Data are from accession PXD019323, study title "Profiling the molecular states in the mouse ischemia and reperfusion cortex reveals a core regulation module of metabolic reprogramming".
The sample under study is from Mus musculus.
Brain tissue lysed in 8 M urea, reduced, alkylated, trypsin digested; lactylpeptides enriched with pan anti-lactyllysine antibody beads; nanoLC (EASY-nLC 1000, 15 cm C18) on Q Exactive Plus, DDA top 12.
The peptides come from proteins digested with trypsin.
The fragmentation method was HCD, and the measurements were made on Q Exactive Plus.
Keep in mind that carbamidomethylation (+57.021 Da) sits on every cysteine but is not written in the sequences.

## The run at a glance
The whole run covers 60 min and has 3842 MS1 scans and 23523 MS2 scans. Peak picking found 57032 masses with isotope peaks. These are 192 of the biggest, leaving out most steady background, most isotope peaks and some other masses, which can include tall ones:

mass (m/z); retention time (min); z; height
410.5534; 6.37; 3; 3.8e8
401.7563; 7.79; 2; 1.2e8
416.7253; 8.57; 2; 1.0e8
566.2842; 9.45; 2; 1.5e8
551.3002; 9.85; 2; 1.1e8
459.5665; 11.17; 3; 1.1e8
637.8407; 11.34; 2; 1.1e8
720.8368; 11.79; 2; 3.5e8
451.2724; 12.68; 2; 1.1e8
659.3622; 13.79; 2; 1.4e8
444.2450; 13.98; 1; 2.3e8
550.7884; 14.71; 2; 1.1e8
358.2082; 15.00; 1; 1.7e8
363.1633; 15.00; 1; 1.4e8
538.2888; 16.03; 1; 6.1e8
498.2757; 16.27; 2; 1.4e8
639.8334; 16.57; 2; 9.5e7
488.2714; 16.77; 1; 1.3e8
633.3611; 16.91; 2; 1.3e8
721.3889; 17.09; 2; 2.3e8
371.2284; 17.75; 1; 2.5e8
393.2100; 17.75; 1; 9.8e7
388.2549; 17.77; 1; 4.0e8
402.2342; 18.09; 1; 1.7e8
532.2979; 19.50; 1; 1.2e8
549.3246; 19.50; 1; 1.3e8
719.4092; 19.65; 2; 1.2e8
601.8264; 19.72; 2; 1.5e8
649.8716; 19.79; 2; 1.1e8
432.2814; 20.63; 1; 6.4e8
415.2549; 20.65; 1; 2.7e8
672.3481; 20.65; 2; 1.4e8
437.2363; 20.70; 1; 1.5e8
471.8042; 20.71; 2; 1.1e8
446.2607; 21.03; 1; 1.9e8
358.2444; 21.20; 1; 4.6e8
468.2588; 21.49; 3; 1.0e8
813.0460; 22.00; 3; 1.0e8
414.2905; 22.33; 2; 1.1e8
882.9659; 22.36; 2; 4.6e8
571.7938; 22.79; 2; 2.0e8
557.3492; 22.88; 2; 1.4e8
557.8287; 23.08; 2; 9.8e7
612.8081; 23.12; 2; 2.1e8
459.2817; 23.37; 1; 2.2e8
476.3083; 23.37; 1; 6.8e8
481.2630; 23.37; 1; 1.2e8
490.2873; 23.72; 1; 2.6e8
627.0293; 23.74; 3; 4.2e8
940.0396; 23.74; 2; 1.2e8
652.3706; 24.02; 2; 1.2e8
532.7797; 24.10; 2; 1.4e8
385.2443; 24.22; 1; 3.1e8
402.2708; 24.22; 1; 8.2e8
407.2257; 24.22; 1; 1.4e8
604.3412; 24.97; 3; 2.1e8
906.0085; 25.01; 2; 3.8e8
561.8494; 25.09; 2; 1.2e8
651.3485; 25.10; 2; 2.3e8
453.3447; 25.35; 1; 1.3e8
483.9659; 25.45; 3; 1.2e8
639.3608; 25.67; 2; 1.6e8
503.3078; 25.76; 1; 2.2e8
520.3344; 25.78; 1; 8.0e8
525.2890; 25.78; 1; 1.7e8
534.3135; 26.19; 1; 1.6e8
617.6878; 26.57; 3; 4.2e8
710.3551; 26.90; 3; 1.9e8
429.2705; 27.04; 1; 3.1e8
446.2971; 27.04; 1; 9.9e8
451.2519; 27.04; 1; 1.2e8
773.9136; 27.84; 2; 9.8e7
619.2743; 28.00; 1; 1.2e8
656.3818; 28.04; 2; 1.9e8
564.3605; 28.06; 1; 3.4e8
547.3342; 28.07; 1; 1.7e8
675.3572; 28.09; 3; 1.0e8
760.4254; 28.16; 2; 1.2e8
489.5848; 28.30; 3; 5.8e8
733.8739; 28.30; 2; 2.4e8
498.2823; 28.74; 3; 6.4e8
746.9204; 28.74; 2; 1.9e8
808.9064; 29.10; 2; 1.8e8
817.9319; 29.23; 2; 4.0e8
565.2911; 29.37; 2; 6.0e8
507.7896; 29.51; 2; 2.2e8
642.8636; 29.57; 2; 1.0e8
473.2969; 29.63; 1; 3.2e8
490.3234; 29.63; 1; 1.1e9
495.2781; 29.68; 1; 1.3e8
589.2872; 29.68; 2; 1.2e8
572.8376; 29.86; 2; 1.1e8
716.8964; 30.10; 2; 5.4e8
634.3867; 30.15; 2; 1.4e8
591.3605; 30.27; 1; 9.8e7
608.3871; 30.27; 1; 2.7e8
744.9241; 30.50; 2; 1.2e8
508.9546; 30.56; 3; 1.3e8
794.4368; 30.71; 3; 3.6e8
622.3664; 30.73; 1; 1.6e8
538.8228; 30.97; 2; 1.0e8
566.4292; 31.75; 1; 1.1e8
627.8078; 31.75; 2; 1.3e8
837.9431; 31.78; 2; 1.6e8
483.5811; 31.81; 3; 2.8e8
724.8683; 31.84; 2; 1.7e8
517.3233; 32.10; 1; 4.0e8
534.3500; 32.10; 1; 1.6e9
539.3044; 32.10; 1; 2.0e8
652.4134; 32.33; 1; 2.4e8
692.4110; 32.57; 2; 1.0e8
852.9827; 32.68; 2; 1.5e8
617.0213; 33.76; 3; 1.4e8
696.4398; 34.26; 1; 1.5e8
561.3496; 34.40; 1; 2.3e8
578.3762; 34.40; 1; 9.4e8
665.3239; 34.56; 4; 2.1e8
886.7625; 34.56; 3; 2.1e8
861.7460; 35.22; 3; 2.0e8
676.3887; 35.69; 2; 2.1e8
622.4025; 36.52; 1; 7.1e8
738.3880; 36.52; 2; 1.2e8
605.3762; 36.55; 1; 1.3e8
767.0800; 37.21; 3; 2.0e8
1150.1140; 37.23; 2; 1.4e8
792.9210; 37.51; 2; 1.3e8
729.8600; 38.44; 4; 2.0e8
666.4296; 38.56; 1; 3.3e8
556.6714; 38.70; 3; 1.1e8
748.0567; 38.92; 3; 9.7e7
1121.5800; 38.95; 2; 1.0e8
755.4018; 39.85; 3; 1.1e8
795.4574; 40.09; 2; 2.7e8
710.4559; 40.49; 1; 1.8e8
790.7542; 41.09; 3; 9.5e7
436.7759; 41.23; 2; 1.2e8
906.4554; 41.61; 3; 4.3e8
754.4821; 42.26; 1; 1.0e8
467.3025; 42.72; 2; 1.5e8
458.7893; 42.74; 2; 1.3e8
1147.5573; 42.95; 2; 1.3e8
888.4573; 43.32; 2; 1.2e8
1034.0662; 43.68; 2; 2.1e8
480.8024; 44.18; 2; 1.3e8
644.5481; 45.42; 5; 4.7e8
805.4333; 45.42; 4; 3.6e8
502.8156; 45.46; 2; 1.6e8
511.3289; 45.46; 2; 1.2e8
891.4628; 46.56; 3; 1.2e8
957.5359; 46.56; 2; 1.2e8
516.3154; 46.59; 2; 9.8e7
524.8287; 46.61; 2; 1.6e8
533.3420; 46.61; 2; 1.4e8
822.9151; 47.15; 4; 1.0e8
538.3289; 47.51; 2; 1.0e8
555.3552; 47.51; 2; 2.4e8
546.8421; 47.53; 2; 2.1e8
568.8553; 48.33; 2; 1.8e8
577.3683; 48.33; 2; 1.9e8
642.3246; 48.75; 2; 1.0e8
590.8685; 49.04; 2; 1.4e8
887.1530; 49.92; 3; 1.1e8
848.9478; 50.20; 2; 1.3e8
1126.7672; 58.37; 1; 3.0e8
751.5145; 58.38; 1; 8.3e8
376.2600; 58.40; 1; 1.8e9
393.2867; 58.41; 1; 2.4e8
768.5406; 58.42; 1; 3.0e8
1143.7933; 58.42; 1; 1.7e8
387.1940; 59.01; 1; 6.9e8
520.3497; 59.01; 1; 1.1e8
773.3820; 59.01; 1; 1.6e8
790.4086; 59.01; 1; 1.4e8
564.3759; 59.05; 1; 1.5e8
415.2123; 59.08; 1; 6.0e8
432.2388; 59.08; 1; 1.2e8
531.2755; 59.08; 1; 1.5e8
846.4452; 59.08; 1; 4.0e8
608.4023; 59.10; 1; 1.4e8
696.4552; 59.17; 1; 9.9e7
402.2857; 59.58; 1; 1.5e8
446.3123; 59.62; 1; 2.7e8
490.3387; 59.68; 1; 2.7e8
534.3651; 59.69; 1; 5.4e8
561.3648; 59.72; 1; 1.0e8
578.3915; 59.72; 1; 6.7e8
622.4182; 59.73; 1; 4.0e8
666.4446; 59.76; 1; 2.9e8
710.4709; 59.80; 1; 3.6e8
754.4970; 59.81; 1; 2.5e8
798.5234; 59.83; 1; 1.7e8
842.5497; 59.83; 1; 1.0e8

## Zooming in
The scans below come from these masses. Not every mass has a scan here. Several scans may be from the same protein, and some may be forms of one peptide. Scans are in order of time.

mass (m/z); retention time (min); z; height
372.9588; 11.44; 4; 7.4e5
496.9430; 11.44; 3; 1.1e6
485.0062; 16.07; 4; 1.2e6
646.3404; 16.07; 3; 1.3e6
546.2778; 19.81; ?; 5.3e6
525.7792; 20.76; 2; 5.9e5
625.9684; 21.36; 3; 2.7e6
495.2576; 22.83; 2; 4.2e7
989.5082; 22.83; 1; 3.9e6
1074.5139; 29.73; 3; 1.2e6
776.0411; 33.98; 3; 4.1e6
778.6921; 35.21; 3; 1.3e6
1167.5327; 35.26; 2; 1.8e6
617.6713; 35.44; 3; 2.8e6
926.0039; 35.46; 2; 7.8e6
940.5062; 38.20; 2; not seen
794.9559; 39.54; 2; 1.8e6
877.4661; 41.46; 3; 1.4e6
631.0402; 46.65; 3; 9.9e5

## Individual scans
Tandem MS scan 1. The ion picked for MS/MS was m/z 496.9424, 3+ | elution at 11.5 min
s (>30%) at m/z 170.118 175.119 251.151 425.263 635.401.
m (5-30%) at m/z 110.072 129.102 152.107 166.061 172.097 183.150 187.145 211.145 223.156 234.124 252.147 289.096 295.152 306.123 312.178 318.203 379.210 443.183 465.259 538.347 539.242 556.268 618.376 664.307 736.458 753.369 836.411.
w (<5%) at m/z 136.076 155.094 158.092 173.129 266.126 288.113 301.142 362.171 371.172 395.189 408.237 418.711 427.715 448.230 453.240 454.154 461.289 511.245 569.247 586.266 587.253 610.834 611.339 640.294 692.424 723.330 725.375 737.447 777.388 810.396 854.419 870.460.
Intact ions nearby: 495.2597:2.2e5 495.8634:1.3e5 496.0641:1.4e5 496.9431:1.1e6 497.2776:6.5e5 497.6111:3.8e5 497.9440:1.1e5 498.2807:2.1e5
Top hit: LHQCK(hib)TPIIHR
Assignment confidence: probable, 90%
Other contenders: nothing close
Marked peaks: 110.072 -> imm(H), 158.092 -> y1-NH3, 175.119 -> y1, 183.150 -> int. PI-CO, 211.145 -> int. PI, 223.156 -> a2, 251.151 -> b2, 266.126 -> int. HQ, 289.096 -> int. QC, 295.152 -> y2-NH3, 312.178 -> y2, 318.203 -> y5^2+, 379.210 -> b3, 408.237 -> y3-NH3, 418.711 -> b6-H2O^2+, 425.263 -> y3, 427.715 -> b6^2+, 461.289 -> int. PIIH, 511.245 -> a4, 538.347 -> y4, 539.242 -> b4, 610.834 -> y9-H2O^2+, 611.339 -> y9-H2O^2+ isotope, 618.376 -> y5-NH3, 635.401 -> y5, 725.375 -> a5, 753.369 -> b5, 836.411 -> b6-H2O, 854.419 -> b6

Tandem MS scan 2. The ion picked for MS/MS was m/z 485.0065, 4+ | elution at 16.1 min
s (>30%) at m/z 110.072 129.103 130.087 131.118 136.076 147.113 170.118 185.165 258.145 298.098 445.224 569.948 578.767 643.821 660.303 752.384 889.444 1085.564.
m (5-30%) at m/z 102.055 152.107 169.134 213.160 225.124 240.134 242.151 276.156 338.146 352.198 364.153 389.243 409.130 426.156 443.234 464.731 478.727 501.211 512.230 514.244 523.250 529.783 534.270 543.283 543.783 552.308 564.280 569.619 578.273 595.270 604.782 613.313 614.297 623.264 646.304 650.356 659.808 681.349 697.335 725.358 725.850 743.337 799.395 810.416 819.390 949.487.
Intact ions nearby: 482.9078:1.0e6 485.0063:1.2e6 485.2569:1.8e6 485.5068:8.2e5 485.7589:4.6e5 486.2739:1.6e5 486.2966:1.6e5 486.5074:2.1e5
Top hit: VLQCHK(hib)PVHAEYLEK
Assignment confidence: probable, 90%
Other contenders: nothing close
Marked peaks: 102.055 -> imm(E), 110.072 -> imm(H), 129.103 -> y1-H2O, 130.087 -> y1-NH3, 136.076 -> imm(Y), 147.113 -> y1, 185.165 -> a2, 213.160 -> b2, 242.151 -> int. LQ, 258.145 -> y2-H2O, 276.156 -> y2, 298.098 -> int. CH, 338.146 -> int. HAE, 352.198 -> int. HK(hib), 364.153 -> int. AEY, 389.243 -> y3, 426.156 -> int. QCH, 445.224 -> y7^2+, 501.211 -> int. HAEY, 512.230 -> int. CHK(hib), 534.270 -> int. PVHAE, 543.283 -> y9^2+, 552.308 -> y4, 613.313 -> y14^3+, 650.356 -> y10^2+, 681.349 -> y5, 697.335 -> int. PVHAEY, 752.384 -> y6, 889.444 -> y7, 949.487 -> b7, 1085.564 -> y9

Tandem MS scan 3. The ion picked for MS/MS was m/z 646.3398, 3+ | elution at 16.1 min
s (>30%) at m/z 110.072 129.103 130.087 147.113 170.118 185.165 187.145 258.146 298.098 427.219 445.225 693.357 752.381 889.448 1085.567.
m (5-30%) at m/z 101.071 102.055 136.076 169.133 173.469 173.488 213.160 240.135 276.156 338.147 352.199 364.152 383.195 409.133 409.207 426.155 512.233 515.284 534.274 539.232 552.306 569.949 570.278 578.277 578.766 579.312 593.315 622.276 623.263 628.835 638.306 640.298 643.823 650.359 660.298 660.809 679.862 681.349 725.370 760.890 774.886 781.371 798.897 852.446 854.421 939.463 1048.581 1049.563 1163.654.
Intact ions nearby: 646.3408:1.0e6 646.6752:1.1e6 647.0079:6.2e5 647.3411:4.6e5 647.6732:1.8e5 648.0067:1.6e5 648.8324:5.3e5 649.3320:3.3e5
Same neutral mass as scan 2, at another charge and at about the same time. The peaks in common include scan 2's y2, y4, y5, y6, y7, y7^2+, y9 and y10^2+.
Top hit: VLQCHK(hib)PVHAEYLEK
Assignment confidence: probable, 90%
Other contenders: nothing close
Marked peaks: 101.071 -> imm(Q), 102.055 -> imm(E), 110.072 -> imm(H), 129.103 -> y1-H2O, 130.087 -> y1-NH3, 136.076 -> imm(Y), 147.113 -> y1, 185.165 -> a2, 213.160 -> b2, 258.146 -> y2-H2O, 276.156 -> y2, 298.098 -> int. CH, 338.147 -> int. HAE, 352.199 -> int. HK(hib), 364.152 -> int. AEY, 426.155 -> int. QCH, 445.225 -> y7^2+, 512.233 -> int. CHK(hib), 534.274 -> y9-H2O^2+, 552.306 -> y4, 593.315 -> b9^2+, 628.835 -> b10^2+, 638.306 -> b5, 650.359 -> y10^2+, 681.349 -> y5, 693.357 -> b11^2+, 752.381 -> y6, 774.886 -> b12^2+, 798.897 -> y12^2+, 852.446 -> b6, 854.421 -> y13-NH3^2+, 889.448 -> y7, 1048.581 -> b8, 1085.567 -> y9

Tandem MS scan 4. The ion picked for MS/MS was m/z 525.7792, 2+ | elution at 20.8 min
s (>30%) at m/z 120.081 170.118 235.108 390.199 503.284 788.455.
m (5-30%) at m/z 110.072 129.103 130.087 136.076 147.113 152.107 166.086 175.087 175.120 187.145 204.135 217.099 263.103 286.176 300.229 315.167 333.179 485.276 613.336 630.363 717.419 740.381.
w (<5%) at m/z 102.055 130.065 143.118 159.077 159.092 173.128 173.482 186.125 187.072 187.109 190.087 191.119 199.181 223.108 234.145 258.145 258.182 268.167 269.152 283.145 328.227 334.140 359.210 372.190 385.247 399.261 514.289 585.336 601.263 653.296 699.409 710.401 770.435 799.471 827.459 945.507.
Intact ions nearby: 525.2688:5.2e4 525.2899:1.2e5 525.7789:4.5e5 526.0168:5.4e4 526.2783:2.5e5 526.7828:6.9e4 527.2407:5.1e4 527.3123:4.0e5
Top hit: DFAK(hib)LGEGK
Assignment confidence: probable, 90%
Other contenders: nothing close
Marked peaks: 102.055 -> imm(E), 120.081 -> imm(F), 129.103 -> y1-H2O, 130.087 -> y1-NH3, 147.113 -> y1, 159.077 -> int. GE-CO, 186.125 -> y2-H2O, 187.072 -> int. GE, 187.109 -> y2-NH3, 204.135 -> y2, 235.108 -> a2, 258.182 -> int. AK(hib)-CO, 263.103 -> b2, 286.176 -> int. AK(hib), 300.229 -> int. K(hib)L-CO, 315.167 -> y3-H2O, 328.227 -> int. K(hib)L, 333.179 -> y3, 334.140 -> b3, 359.210 -> y6^2+, 372.190 -> y4-H2O, 385.247 -> int. K(hib)LG, 390.199 -> y4, 399.261 -> int. AK(hib)L, 485.276 -> y5-H2O, 503.284 -> y5, 514.289 -> int. K(hib)LGE, 699.409 -> y6-H2O, 717.419 -> y6, 770.435 -> y7-H2O, 788.455 -> y7

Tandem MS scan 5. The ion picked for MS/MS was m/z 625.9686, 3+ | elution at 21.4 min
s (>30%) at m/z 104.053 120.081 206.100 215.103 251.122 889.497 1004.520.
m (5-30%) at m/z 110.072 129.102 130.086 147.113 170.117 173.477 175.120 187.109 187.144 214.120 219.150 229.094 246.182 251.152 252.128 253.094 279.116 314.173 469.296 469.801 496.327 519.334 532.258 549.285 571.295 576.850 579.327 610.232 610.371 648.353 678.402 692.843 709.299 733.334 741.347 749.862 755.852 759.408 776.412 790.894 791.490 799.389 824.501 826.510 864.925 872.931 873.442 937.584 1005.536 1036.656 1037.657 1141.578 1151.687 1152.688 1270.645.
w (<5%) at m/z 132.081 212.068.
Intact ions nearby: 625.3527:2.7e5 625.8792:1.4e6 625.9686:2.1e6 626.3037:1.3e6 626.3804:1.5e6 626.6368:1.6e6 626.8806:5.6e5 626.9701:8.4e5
Top hit: MFVNNEHDLQVCK(hib)R
Assignment confidence: probable, 90%
Other contenders: nothing close
Marked peaks: 104.053 -> imm(M), 110.072 -> imm(H), 120.081 -> imm(F), 175.120 -> y1, 214.120 -> int. VN, 229.094 -> int. NN, 251.122 -> a2, 253.094 -> int. HD, 279.116 -> b2, 532.258 -> y3-NH3, 549.285 -> y3, 571.295 -> y8^2+, 648.353 -> y4, 692.843 -> y10^2+, 741.347 -> y11-NH3^2+, 749.862 -> y11^2+, 776.412 -> y5, 799.389 -> y12^2+, 872.931 -> y13^2+, 889.497 -> y6, 1004.520 -> y7, 1141.578 -> y8

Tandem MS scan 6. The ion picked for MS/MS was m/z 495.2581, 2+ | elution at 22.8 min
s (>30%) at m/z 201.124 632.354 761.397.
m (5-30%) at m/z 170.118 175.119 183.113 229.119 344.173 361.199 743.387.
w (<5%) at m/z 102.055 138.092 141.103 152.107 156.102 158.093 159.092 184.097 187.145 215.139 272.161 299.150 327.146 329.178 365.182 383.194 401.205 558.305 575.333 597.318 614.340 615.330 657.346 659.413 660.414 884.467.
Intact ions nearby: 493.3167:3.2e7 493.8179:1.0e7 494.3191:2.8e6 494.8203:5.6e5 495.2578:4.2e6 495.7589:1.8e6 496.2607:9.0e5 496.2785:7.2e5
Top hit: DLEGK(hib)WR
Assignment confidence: probable, 90%
Other contenders: nothing close
Marked peaks: 102.055 -> imm(E), 158.093 -> y1-NH3, 159.092 -> imm(W), 175.119 -> y1, 201.124 -> a2, 229.119 -> b2, 272.161 -> int. GK(hib), 344.173 -> y2-NH3, 361.199 -> y2, 383.194 -> int. EGK(hib)-H2O, 401.205 -> int. EGK(hib), 558.305 -> y3-NH3, 575.333 -> y3, 614.340 -> y4-H2O, 615.330 -> y4-NH3, 632.354 -> y4, 743.387 -> y5-H2O, 761.397 -> y5

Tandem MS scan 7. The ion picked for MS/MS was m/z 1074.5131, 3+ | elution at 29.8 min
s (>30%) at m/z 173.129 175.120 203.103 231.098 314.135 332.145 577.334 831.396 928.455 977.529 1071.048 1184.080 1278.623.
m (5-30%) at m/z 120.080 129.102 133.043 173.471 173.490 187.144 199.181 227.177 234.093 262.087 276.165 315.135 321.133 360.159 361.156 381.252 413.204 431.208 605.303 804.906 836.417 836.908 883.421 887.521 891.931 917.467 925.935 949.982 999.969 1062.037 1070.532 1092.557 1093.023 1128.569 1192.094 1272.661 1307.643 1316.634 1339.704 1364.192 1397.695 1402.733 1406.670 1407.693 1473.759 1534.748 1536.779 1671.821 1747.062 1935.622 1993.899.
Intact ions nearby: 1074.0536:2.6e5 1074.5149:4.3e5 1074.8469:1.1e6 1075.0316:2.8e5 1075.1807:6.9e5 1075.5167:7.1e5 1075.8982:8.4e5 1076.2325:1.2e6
Top hit: TETVCTFQDGALVQHQQWDGK(hib)ESTITR
Assignment confidence: probable, 85%
Other contenders: nothing close
Marked peaks: 120.080 -> imm(F), 133.043 -> imm(C(cam)), 175.120 -> y1, 203.103 -> a2, 231.098 -> b2, 234.093 -> int. CT-CO, 262.087 -> int. CT, 276.165 -> y2, 314.135 -> b3-H2O, 332.145 -> b3, 361.156 -> int. TVC, 413.204 -> b4-H2O, 431.208 -> b4, 577.334 -> y5, 836.417 -> y13^2+, 891.931 -> y14-NH3^2+, 949.982 -> y15^2+, 977.529 -> y8, 1062.037 -> y18-NH3^2+, 1070.532 -> y18^2+, 1092.557 -> y9, 1192.094 -> y20^2+, 1278.623 -> y10, 1307.643 -> y22-NH3^2+, 1406.670 -> y11, 1534.748 -> y12, 1671.821 -> y13

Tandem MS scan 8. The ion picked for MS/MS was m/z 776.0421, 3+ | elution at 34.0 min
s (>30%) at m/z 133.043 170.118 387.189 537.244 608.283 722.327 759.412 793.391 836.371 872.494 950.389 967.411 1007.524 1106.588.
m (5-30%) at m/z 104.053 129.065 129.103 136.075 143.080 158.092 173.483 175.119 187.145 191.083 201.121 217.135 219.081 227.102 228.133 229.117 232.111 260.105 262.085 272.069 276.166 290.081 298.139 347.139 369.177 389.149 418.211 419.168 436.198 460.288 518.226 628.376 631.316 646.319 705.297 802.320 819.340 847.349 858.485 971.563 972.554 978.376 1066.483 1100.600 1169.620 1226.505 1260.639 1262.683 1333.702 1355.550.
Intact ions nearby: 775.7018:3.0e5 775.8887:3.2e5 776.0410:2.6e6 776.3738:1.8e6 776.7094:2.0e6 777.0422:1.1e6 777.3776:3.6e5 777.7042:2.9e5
Top hit: LKDGK(hib)MIVECVMNNATCTR
Assignment confidence: favoured, 75%
Other contenders: LK(hib)DGKMIVECVMNNATCTR [outside chance, 15%]
The site of the modification is ambiguous.
Marked peaks for the first candidate: 104.053 -> imm(M), 133.043 -> imm(C(cam)), 158.092 -> y1-NH3, 175.119 -> y1, 229.117 -> int. VE, 232.111 -> int. CV-CO, 260.105 -> int. CV, 262.085 -> int. TC, 272.069 -> int. EC-H2O, 276.166 -> y2, 290.081 -> int. EC, 387.189 -> int. DGK(hib), 389.149 -> int. VEC, 419.168 -> y3-NH3, 436.198 -> y3, 518.226 -> int. DGK(hib)M, 537.244 -> y4, 608.283 -> y5, 628.376 -> b5, 705.297 -> y6-NH3, 722.327 -> y6, 759.412 -> b6, 819.340 -> y7-NH3, 836.371 -> y7, 872.494 -> b7, 950.389 -> y8-NH3, 967.411 -> y8, 971.563 -> b8, 1066.483 -> y9, 1100.600 -> b9, 1226.505 -> y10, 1260.639 -> b10, 1355.550 -> y11

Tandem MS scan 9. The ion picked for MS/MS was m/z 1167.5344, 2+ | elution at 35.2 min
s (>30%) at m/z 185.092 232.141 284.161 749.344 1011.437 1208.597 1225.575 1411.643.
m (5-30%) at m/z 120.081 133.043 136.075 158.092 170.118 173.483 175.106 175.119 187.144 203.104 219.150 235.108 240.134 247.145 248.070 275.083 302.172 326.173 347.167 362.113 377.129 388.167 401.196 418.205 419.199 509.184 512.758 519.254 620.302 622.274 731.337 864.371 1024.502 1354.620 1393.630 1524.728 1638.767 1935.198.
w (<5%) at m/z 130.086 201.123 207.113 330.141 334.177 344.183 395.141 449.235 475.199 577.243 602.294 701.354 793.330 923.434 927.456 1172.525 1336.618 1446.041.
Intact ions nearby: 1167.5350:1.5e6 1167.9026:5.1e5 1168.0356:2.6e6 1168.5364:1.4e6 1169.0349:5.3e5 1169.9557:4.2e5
Top hit: TTVFSCNLGEK(hib)FDETTADGR
Assignment confidence: probable, 90%
Other contenders: nothing close
Marked peaks: 120.081 -> imm(F), 133.043 -> imm(C(cam)), 158.092 -> y1-NH3, 175.106 -> a2, 175.119 -> y1, 185.092 -> b2-H2O, 201.123 -> int. TV, 203.104 -> b2, 207.113 -> int. FS-CO, 219.150 -> int. VF-CO, 232.141 -> y2, 235.108 -> int. FS, 247.145 -> int. VF, 248.070 -> int. SC, 275.083 -> int. CN, 284.161 -> b3-H2O, 302.172 -> b3, 326.173 -> int. EK(hib)-H2O, 330.141 -> y3-NH3, 334.177 -> int. VFS, 344.183 -> int. EK(hib), 347.167 -> y3, 362.113 -> int. SCN, 377.129 -> int. FSC-H2O, 388.167 -> int. CNL, 395.141 -> int. FSC, 418.205 -> y4, 475.199 -> int. SCNL, 509.184 -> int. FSCN, 519.254 -> y5, 602.294 -> y6-H2O, 620.302 -> y6, 731.337 -> y7-H2O, 749.344 -> y7, 864.371 -> y8, 923.434 -> b8, 1011.437 -> y9, 1225.575 -> y10, 1336.618 -> y11-H2O, 1354.620 -> y11, 1393.630 -> y12-H2O, 1411.643 -> y12, 1524.728 -> y13, 1638.767 -> y14

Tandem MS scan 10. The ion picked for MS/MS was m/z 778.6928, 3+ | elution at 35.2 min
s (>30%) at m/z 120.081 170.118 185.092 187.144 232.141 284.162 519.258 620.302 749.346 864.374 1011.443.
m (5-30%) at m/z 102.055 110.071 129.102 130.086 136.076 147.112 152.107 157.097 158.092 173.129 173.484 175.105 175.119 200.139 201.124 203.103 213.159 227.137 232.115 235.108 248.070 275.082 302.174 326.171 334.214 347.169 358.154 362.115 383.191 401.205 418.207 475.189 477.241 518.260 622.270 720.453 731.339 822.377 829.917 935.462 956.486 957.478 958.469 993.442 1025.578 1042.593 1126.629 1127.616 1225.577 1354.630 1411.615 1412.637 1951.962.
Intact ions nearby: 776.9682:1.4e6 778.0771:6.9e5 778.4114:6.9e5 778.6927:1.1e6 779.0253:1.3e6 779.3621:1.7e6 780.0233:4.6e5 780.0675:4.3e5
Same neutral mass as scan 9, in a different charge state and at about the same time. Shared peaks include that scan's y4, y5, y6, y7, y8, y9, y10 and y11.
Top hit: TTVFSCNLGEK(hib)FDETTADGR
Assignment confidence: probable, 90%
Other contenders: nothing close
Marked peaks: 102.055 -> imm(E), 120.081 -> imm(F), 158.092 -> y1-NH3, 173.129 -> int. TV-CO, 175.105 -> a2, 175.119 -> y1, 185.092 -> b2-H2O, 201.124 -> int. TV, 203.103 -> b2, 232.141 -> y2, 235.108 -> int. FS, 248.070 -> int. SC, 275.082 -> int. CN, 284.162 -> b3-H2O, 302.174 -> b3, 347.169 -> y3, 362.115 -> int. SCN, 401.205 -> int. GEK(hib), 418.207 -> y4, 477.241 -> int. K(hib)FD, 518.260 -> b5-H2O, 519.258 -> y5, 620.302 -> y6, 731.339 -> y7-H2O, 749.346 -> y7, 864.374 -> y8, 993.442 -> y9-H2O, 1011.443 -> y9, 1225.577 -> y10, 1354.630 -> y11

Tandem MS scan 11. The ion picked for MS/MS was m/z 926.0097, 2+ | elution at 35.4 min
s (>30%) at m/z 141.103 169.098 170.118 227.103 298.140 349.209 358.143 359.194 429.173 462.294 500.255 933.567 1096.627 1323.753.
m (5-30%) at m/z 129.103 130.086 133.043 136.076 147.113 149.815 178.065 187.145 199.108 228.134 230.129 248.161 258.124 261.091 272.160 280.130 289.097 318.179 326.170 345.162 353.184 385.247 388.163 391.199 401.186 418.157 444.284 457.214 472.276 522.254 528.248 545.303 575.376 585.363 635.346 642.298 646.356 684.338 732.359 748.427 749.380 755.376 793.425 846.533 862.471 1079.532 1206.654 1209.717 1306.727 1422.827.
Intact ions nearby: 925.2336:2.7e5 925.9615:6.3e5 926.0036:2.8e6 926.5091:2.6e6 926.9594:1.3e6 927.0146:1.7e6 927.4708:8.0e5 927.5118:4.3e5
Top hit: APEMVNLYSGK(hib)IITTK
Assignment confidence: probable, 90%
Other contenders: nothing close
Marked peaks: 129.103 -> y1-H2O, 130.086 -> y1-NH3, 136.076 -> imm(Y), 141.103 -> a2, 147.113 -> y1, 169.098 -> b2, 199.108 -> int. PE-CO, 227.103 -> int. PE, 228.134 -> int. NL, 248.161 -> y2, 261.091 -> int. EM, 272.160 -> int. GK(hib), 280.130 -> b3-H2O, 298.140 -> b3, 345.162 -> int. MVN, 349.209 -> y3, 358.143 -> int. PEM, 359.194 -> int. SGK(hib), 385.247 -> int. GK(hib)I, 391.199 -> int. NLY, 444.284 -> y4-H2O, 457.214 -> int. PEMV, 462.294 -> y4, 472.276 -> int. SGK(hib)I, 500.255 -> a5, 522.254 -> int. YSGK(hib), 528.248 -> b5, 575.376 -> y5, 642.298 -> b6, 684.338 -> int. PEMVNL, 755.376 -> b7, 793.425 -> b14-H2O^2+, 846.533 -> y7, 933.567 -> y8, 1096.627 -> y9, 1209.717 -> y10, 1306.727 -> y11-NH3, 1323.753 -> y11, 1422.827 -> y12

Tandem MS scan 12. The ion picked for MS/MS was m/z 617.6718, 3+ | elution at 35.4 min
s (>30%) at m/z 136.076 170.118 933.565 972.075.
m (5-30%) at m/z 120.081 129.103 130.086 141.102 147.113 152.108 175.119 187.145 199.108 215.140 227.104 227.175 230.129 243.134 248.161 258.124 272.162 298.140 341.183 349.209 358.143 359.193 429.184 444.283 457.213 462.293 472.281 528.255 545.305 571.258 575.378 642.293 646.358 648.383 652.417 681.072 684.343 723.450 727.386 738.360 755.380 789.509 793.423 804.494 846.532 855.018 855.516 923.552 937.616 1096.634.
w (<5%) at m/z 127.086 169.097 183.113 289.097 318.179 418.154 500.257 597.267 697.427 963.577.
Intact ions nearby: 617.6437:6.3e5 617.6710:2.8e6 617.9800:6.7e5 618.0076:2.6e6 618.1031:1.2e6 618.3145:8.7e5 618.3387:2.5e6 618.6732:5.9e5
The same neutral mass as scan 11, in a different charge state and at about the same time. The peaks in common include scan 11's y1, y2, y3, y4, y5, y7, y8 and y9.
Top hit: APEMVNLYSGK(hib)IITTK
Assignment confidence: probable, 90%
Other contenders: nothing close
Marked peaks: 129.103 -> y1-H2O, 130.086 -> y1-NH3, 136.076 -> imm(Y), 141.102 -> a2, 147.113 -> y1, 169.097 -> b2, 187.145 -> int. IT-CO, 199.108 -> int. PE-CO, 215.140 -> int. IT, 227.104 -> int. PE, 227.175 -> int. II, 248.161 -> y2, 272.162 -> int. GK(hib), 298.140 -> b3, 341.183 -> int. SGK(hib)-H2O, 349.209 -> y3, 358.143 -> int. PEM, 359.193 -> int. SGK(hib), 429.184 -> b4, 444.283 -> y4-H2O, 457.213 -> int. PEMV, 462.293 -> y4, 472.281 -> int. SGK(hib)I, 500.257 -> a5, 528.255 -> b5, 571.258 -> int. PEMVN, 575.378 -> y5, 642.293 -> b6, 684.343 -> int. PEMVNL, 727.386 -> a7, 755.380 -> b7, 789.509 -> y6, 793.423 -> b14-H2O^2+, 846.532 -> y7, 933.565 -> y8, 1096.634 -> y9

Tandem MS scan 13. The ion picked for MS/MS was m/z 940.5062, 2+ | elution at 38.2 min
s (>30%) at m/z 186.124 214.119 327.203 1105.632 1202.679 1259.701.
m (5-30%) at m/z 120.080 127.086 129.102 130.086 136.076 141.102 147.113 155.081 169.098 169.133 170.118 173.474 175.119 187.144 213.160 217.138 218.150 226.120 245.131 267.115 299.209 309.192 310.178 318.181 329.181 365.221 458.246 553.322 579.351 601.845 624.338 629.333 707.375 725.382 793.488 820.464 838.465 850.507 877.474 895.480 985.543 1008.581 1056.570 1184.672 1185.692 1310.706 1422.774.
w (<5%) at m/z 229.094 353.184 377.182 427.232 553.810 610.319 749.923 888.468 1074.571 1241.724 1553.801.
Top hit: NVLMYGPPGTGK(hib)TLFAK
Assignment confidence: probable, 90%
Other contenders: nothing close
Marked peaks: 120.080 -> imm(F), 127.086 -> int. GP-CO, 129.102 -> y1-H2O, 130.086 -> y1-NH3, 136.076 -> imm(Y), 147.113 -> y1, 155.081 -> int. GP, 186.124 -> a2, 213.160 -> int. VL, 214.119 -> b2, 217.138 -> int. LM-CO, 218.150 -> y2, 245.131 -> int. LM, 299.209 -> a3, 309.192 -> b3-H2O, 310.178 -> b3-NH3, 327.203 -> b3, 353.184 -> int. PPGT, 365.221 -> y3, 458.246 -> b4, 553.322 -> y10^2+, 579.351 -> y5, 601.845 -> y11^2+, 624.338 -> int. PPGTGK(hib), 793.488 -> y6, 850.507 -> y7, 1008.581 -> y9, 1105.632 -> y10, 1184.672 -> y11-H2O, 1202.679 -> y11, 1259.701 -> y12, 1422.774 -> y13, 1553.801 -> y14

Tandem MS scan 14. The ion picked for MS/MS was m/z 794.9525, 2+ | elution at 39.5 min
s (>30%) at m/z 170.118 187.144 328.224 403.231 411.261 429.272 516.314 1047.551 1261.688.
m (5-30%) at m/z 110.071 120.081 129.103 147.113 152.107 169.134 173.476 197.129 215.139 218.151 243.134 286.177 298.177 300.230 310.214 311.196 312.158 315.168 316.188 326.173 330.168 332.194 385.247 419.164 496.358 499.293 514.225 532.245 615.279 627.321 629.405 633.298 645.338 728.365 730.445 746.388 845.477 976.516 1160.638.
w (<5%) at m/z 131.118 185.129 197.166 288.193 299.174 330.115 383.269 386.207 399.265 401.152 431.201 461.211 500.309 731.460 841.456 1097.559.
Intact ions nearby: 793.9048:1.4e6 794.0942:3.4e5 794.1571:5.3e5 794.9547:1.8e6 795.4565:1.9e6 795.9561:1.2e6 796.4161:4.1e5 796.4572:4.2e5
Top hit: LK(hib)TLAMDTILANAK
Assignment confidence: probable, 90%
Other contenders: nothing close
Marked peaks: 129.103 -> y1-H2O, 147.113 -> y1, 185.129 -> int. LA, 187.144 -> int. TL-CO, 197.129 -> int. TL-H2O, 215.139 -> int. TL, 218.151 -> y2, 286.177 -> int. TLA, 288.193 -> int. K(hib)T-CO, 298.177 -> int. K(hib)T-H2O, 299.174 -> int. LAN, 300.230 -> a2, 310.214 -> b2-H2O, 311.196 -> b2-NH3, 312.158 -> int. DTI-H2O, 315.168 -> y3-NH3, 316.188 -> int. K(hib)T, 328.224 -> b2, 330.168 -> int. DTI, 332.194 -> y3, 386.207 -> y4-NH3, 403.231 -> y4, 411.261 -> b3-H2O, 419.164 -> int. AMDT, 429.272 -> b3, 431.201 -> int. LAMD, 461.211 -> int. MDTI, 499.293 -> y5-NH3, 500.309 -> int. K(hib)TLA, 516.314 -> y5, 629.405 -> y6, 730.445 -> y7, 841.456 -> b7-H2O, 845.477 -> y8, 976.516 -> y9, 1047.551 -> y10, 1160.638 -> y11, 1261.688 -> y12

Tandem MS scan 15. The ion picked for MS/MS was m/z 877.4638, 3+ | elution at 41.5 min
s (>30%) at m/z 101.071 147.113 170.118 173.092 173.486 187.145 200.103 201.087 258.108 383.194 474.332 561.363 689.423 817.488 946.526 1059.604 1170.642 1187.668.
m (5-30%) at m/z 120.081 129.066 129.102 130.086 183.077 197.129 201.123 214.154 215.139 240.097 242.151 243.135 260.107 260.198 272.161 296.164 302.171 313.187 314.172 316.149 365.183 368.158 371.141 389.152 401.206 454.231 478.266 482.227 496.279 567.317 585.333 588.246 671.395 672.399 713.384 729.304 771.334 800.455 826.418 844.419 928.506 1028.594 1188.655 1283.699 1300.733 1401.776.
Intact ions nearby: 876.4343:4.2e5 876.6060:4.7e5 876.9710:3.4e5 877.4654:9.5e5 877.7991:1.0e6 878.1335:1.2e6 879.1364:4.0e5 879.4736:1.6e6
Top hit: EALSLAQMQEQTLQLEQQSK(hib)LK
Assignment confidence: probable, 90%
Other contenders: nothing close
Marked peaks: 101.071 -> imm(Q), 129.102 -> y1-H2O, 130.086 -> y1-NH3, 147.113 -> y1, 173.092 -> a2, 183.077 -> b2-H2O, 187.145 -> int. TL-CO, 197.129 -> int. TL-H2O, 200.103 -> int. AQ, 201.087 -> b2, 201.123 -> int. LS, 214.154 -> int. LQ-CO, 215.139 -> int. TL, 240.097 -> int. QE-H2O, 242.151 -> int. LQ, 243.135 -> int. LE, 258.108 -> int. QE, 260.107 -> int. QM, 260.198 -> y2, 272.161 -> int. ALS, 296.164 -> b3-H2O, 302.171 -> int. SK(hib), 313.187 -> int. LAQ, 314.172 -> b3, 371.141 -> int. MQE-H2O, 383.194 -> b4-H2O, 389.152 -> int. MQE, 401.206 -> b4, 474.332 -> y3, 496.279 -> b5-H2O, 561.363 -> y4, 567.317 -> b6-H2O, 585.333 -> b6, 672.399 -> y5-NH3, 689.423 -> y5, 713.384 -> b7, 800.455 -> y6-NH3, 817.488 -> y6, 826.418 -> b8-H2O, 844.419 -> b8, 928.506 -> y7-H2O, 946.526 -> y7, 1059.604 -> y8, 1170.642 -> y9-NH3, 1187.668 -> y9

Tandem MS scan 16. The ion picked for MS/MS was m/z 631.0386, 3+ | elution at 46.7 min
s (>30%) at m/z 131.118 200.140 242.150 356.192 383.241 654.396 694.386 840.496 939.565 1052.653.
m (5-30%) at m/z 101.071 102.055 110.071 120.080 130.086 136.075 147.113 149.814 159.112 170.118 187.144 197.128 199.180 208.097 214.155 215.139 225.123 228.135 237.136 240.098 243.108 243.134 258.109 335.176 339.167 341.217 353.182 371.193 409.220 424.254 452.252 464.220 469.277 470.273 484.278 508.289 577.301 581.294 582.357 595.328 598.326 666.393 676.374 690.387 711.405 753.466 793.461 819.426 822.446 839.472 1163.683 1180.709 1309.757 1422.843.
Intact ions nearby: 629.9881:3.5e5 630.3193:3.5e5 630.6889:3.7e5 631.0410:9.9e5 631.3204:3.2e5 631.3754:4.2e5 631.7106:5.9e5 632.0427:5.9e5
Top hit: LQNILEQIVSVGK(hib)HVK
Assignment confidence: probable, 85%
Other contenders: nothing close
Marked peaks: 101.071 -> imm(Q), 102.055 -> imm(E), 110.071 -> imm(H), 130.086 -> y1-NH3, 147.113 -> y1, 200.140 -> int. NI-CO, 214.155 -> a2, 215.139 -> int. LE-CO, 225.123 -> b2-NH3, 228.135 -> int. NI, 237.136 -> int. HV, 240.098 -> int. EQ-H2O, 242.150 -> b2, 243.108 -> int. QN, 243.134 -> int. LE, 258.109 -> int. EQ, 339.167 -> b3-NH3, 341.217 -> int. NIL, 353.182 -> int. LEQ-H2O, 356.192 -> b3, 371.193 -> int. LEQ, 383.241 -> y3, 409.220 -> int. GK(hib)H, 452.252 -> b4-NH3, 469.277 -> b4, 484.278 -> int. ILEQ, 508.289 -> int. VGK(hib)H, 582.357 -> b5, 654.396 -> y5, 694.386 -> b6-NH3, 711.405 -> b6, 753.466 -> y6, 822.446 -> b7-NH3, 839.472 -> b7, 840.496 -> y7, 939.565 -> y8, 1052.653 -> y9, 1163.683 -> y10-NH3, 1180.709 -> y10, 1309.757 -> y11, 1422.843 -> y12

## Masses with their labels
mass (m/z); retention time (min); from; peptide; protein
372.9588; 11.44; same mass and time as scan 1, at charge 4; LHQCK(hib)TPIIHR; Aak1 (or a close relative)
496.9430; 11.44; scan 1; LHQCK(hib)TPIIHR; Aak1 (or a close relative)
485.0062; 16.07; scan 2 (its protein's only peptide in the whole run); VLQCHK(hib)PVHAEYLEK; Nudt10 (or a close relative) (rests on one peptide)
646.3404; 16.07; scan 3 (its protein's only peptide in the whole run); VLQCHK(hib)PVHAEYLEK; Nudt10 (or a close relative) (rests on one peptide)
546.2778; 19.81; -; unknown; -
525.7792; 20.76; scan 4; DFAK(hib)LGEGK; Aak1
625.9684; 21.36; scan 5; MFVNNEHDLQVCK(hib)R; Aak1
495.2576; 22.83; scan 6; DLEGK(hib)WR; Fabp5
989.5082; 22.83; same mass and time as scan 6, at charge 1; DLEGK(hib)WR; Fabp5
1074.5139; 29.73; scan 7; TETVCTFQDGALVQHQQWDGK(hib)ESTITR; Fabp5
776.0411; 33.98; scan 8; LKDGK(hib)MIVECVMNNATCTR (site uncertain); Fabp5
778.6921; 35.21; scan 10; TTVFSCNLGEK(hib)FDETTADGR; Fabp5
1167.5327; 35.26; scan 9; TTVFSCNLGEK(hib)FDETTADGR; Fabp5
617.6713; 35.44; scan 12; APEMVNLYSGK(hib)IITTK; Aak1
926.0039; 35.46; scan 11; APEMVNLYSGK(hib)IITTK; Aak1
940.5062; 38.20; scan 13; NVLMYGPPGTGK(hib)TLFAK; Atad3a
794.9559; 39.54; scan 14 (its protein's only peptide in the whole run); LK(hib)TLAMDTILANAK; Gnpda2 (rests on one peptide)
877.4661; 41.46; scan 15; EALSLAQMQEQTLQLEQQSK(hib)LK; Atad3a
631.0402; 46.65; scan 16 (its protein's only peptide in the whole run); LQNILEQIVSVGK(hib)HVK; Gria4 (rests on one peptide)

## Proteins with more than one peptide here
- Scans 1, 4, 5, 11 and 12: 4 peptides of AP2-associated protein kinase 1 (Aak1, Q3UHJ0). These scans cover residues 76-89, 165-175, 227-242 and 713-721 of its 959 residues. 1 of the peptides could also come from a close relative.
- Scans 6, 7, 8, 9 and 10: 4 peptides of Fatty acid-binding protein 5 (Fabp5, Q05816). These scans cover residues 6-12, 62-81, 83-109 and 111-129 of its 135 residues.
- Scans 13 and 15: 2 peptides of ATPase family AAA domain-containing protein 3A (Atad3a, Q925I1). These scans cover residues 72-93 and 346-362 of its 591 residues.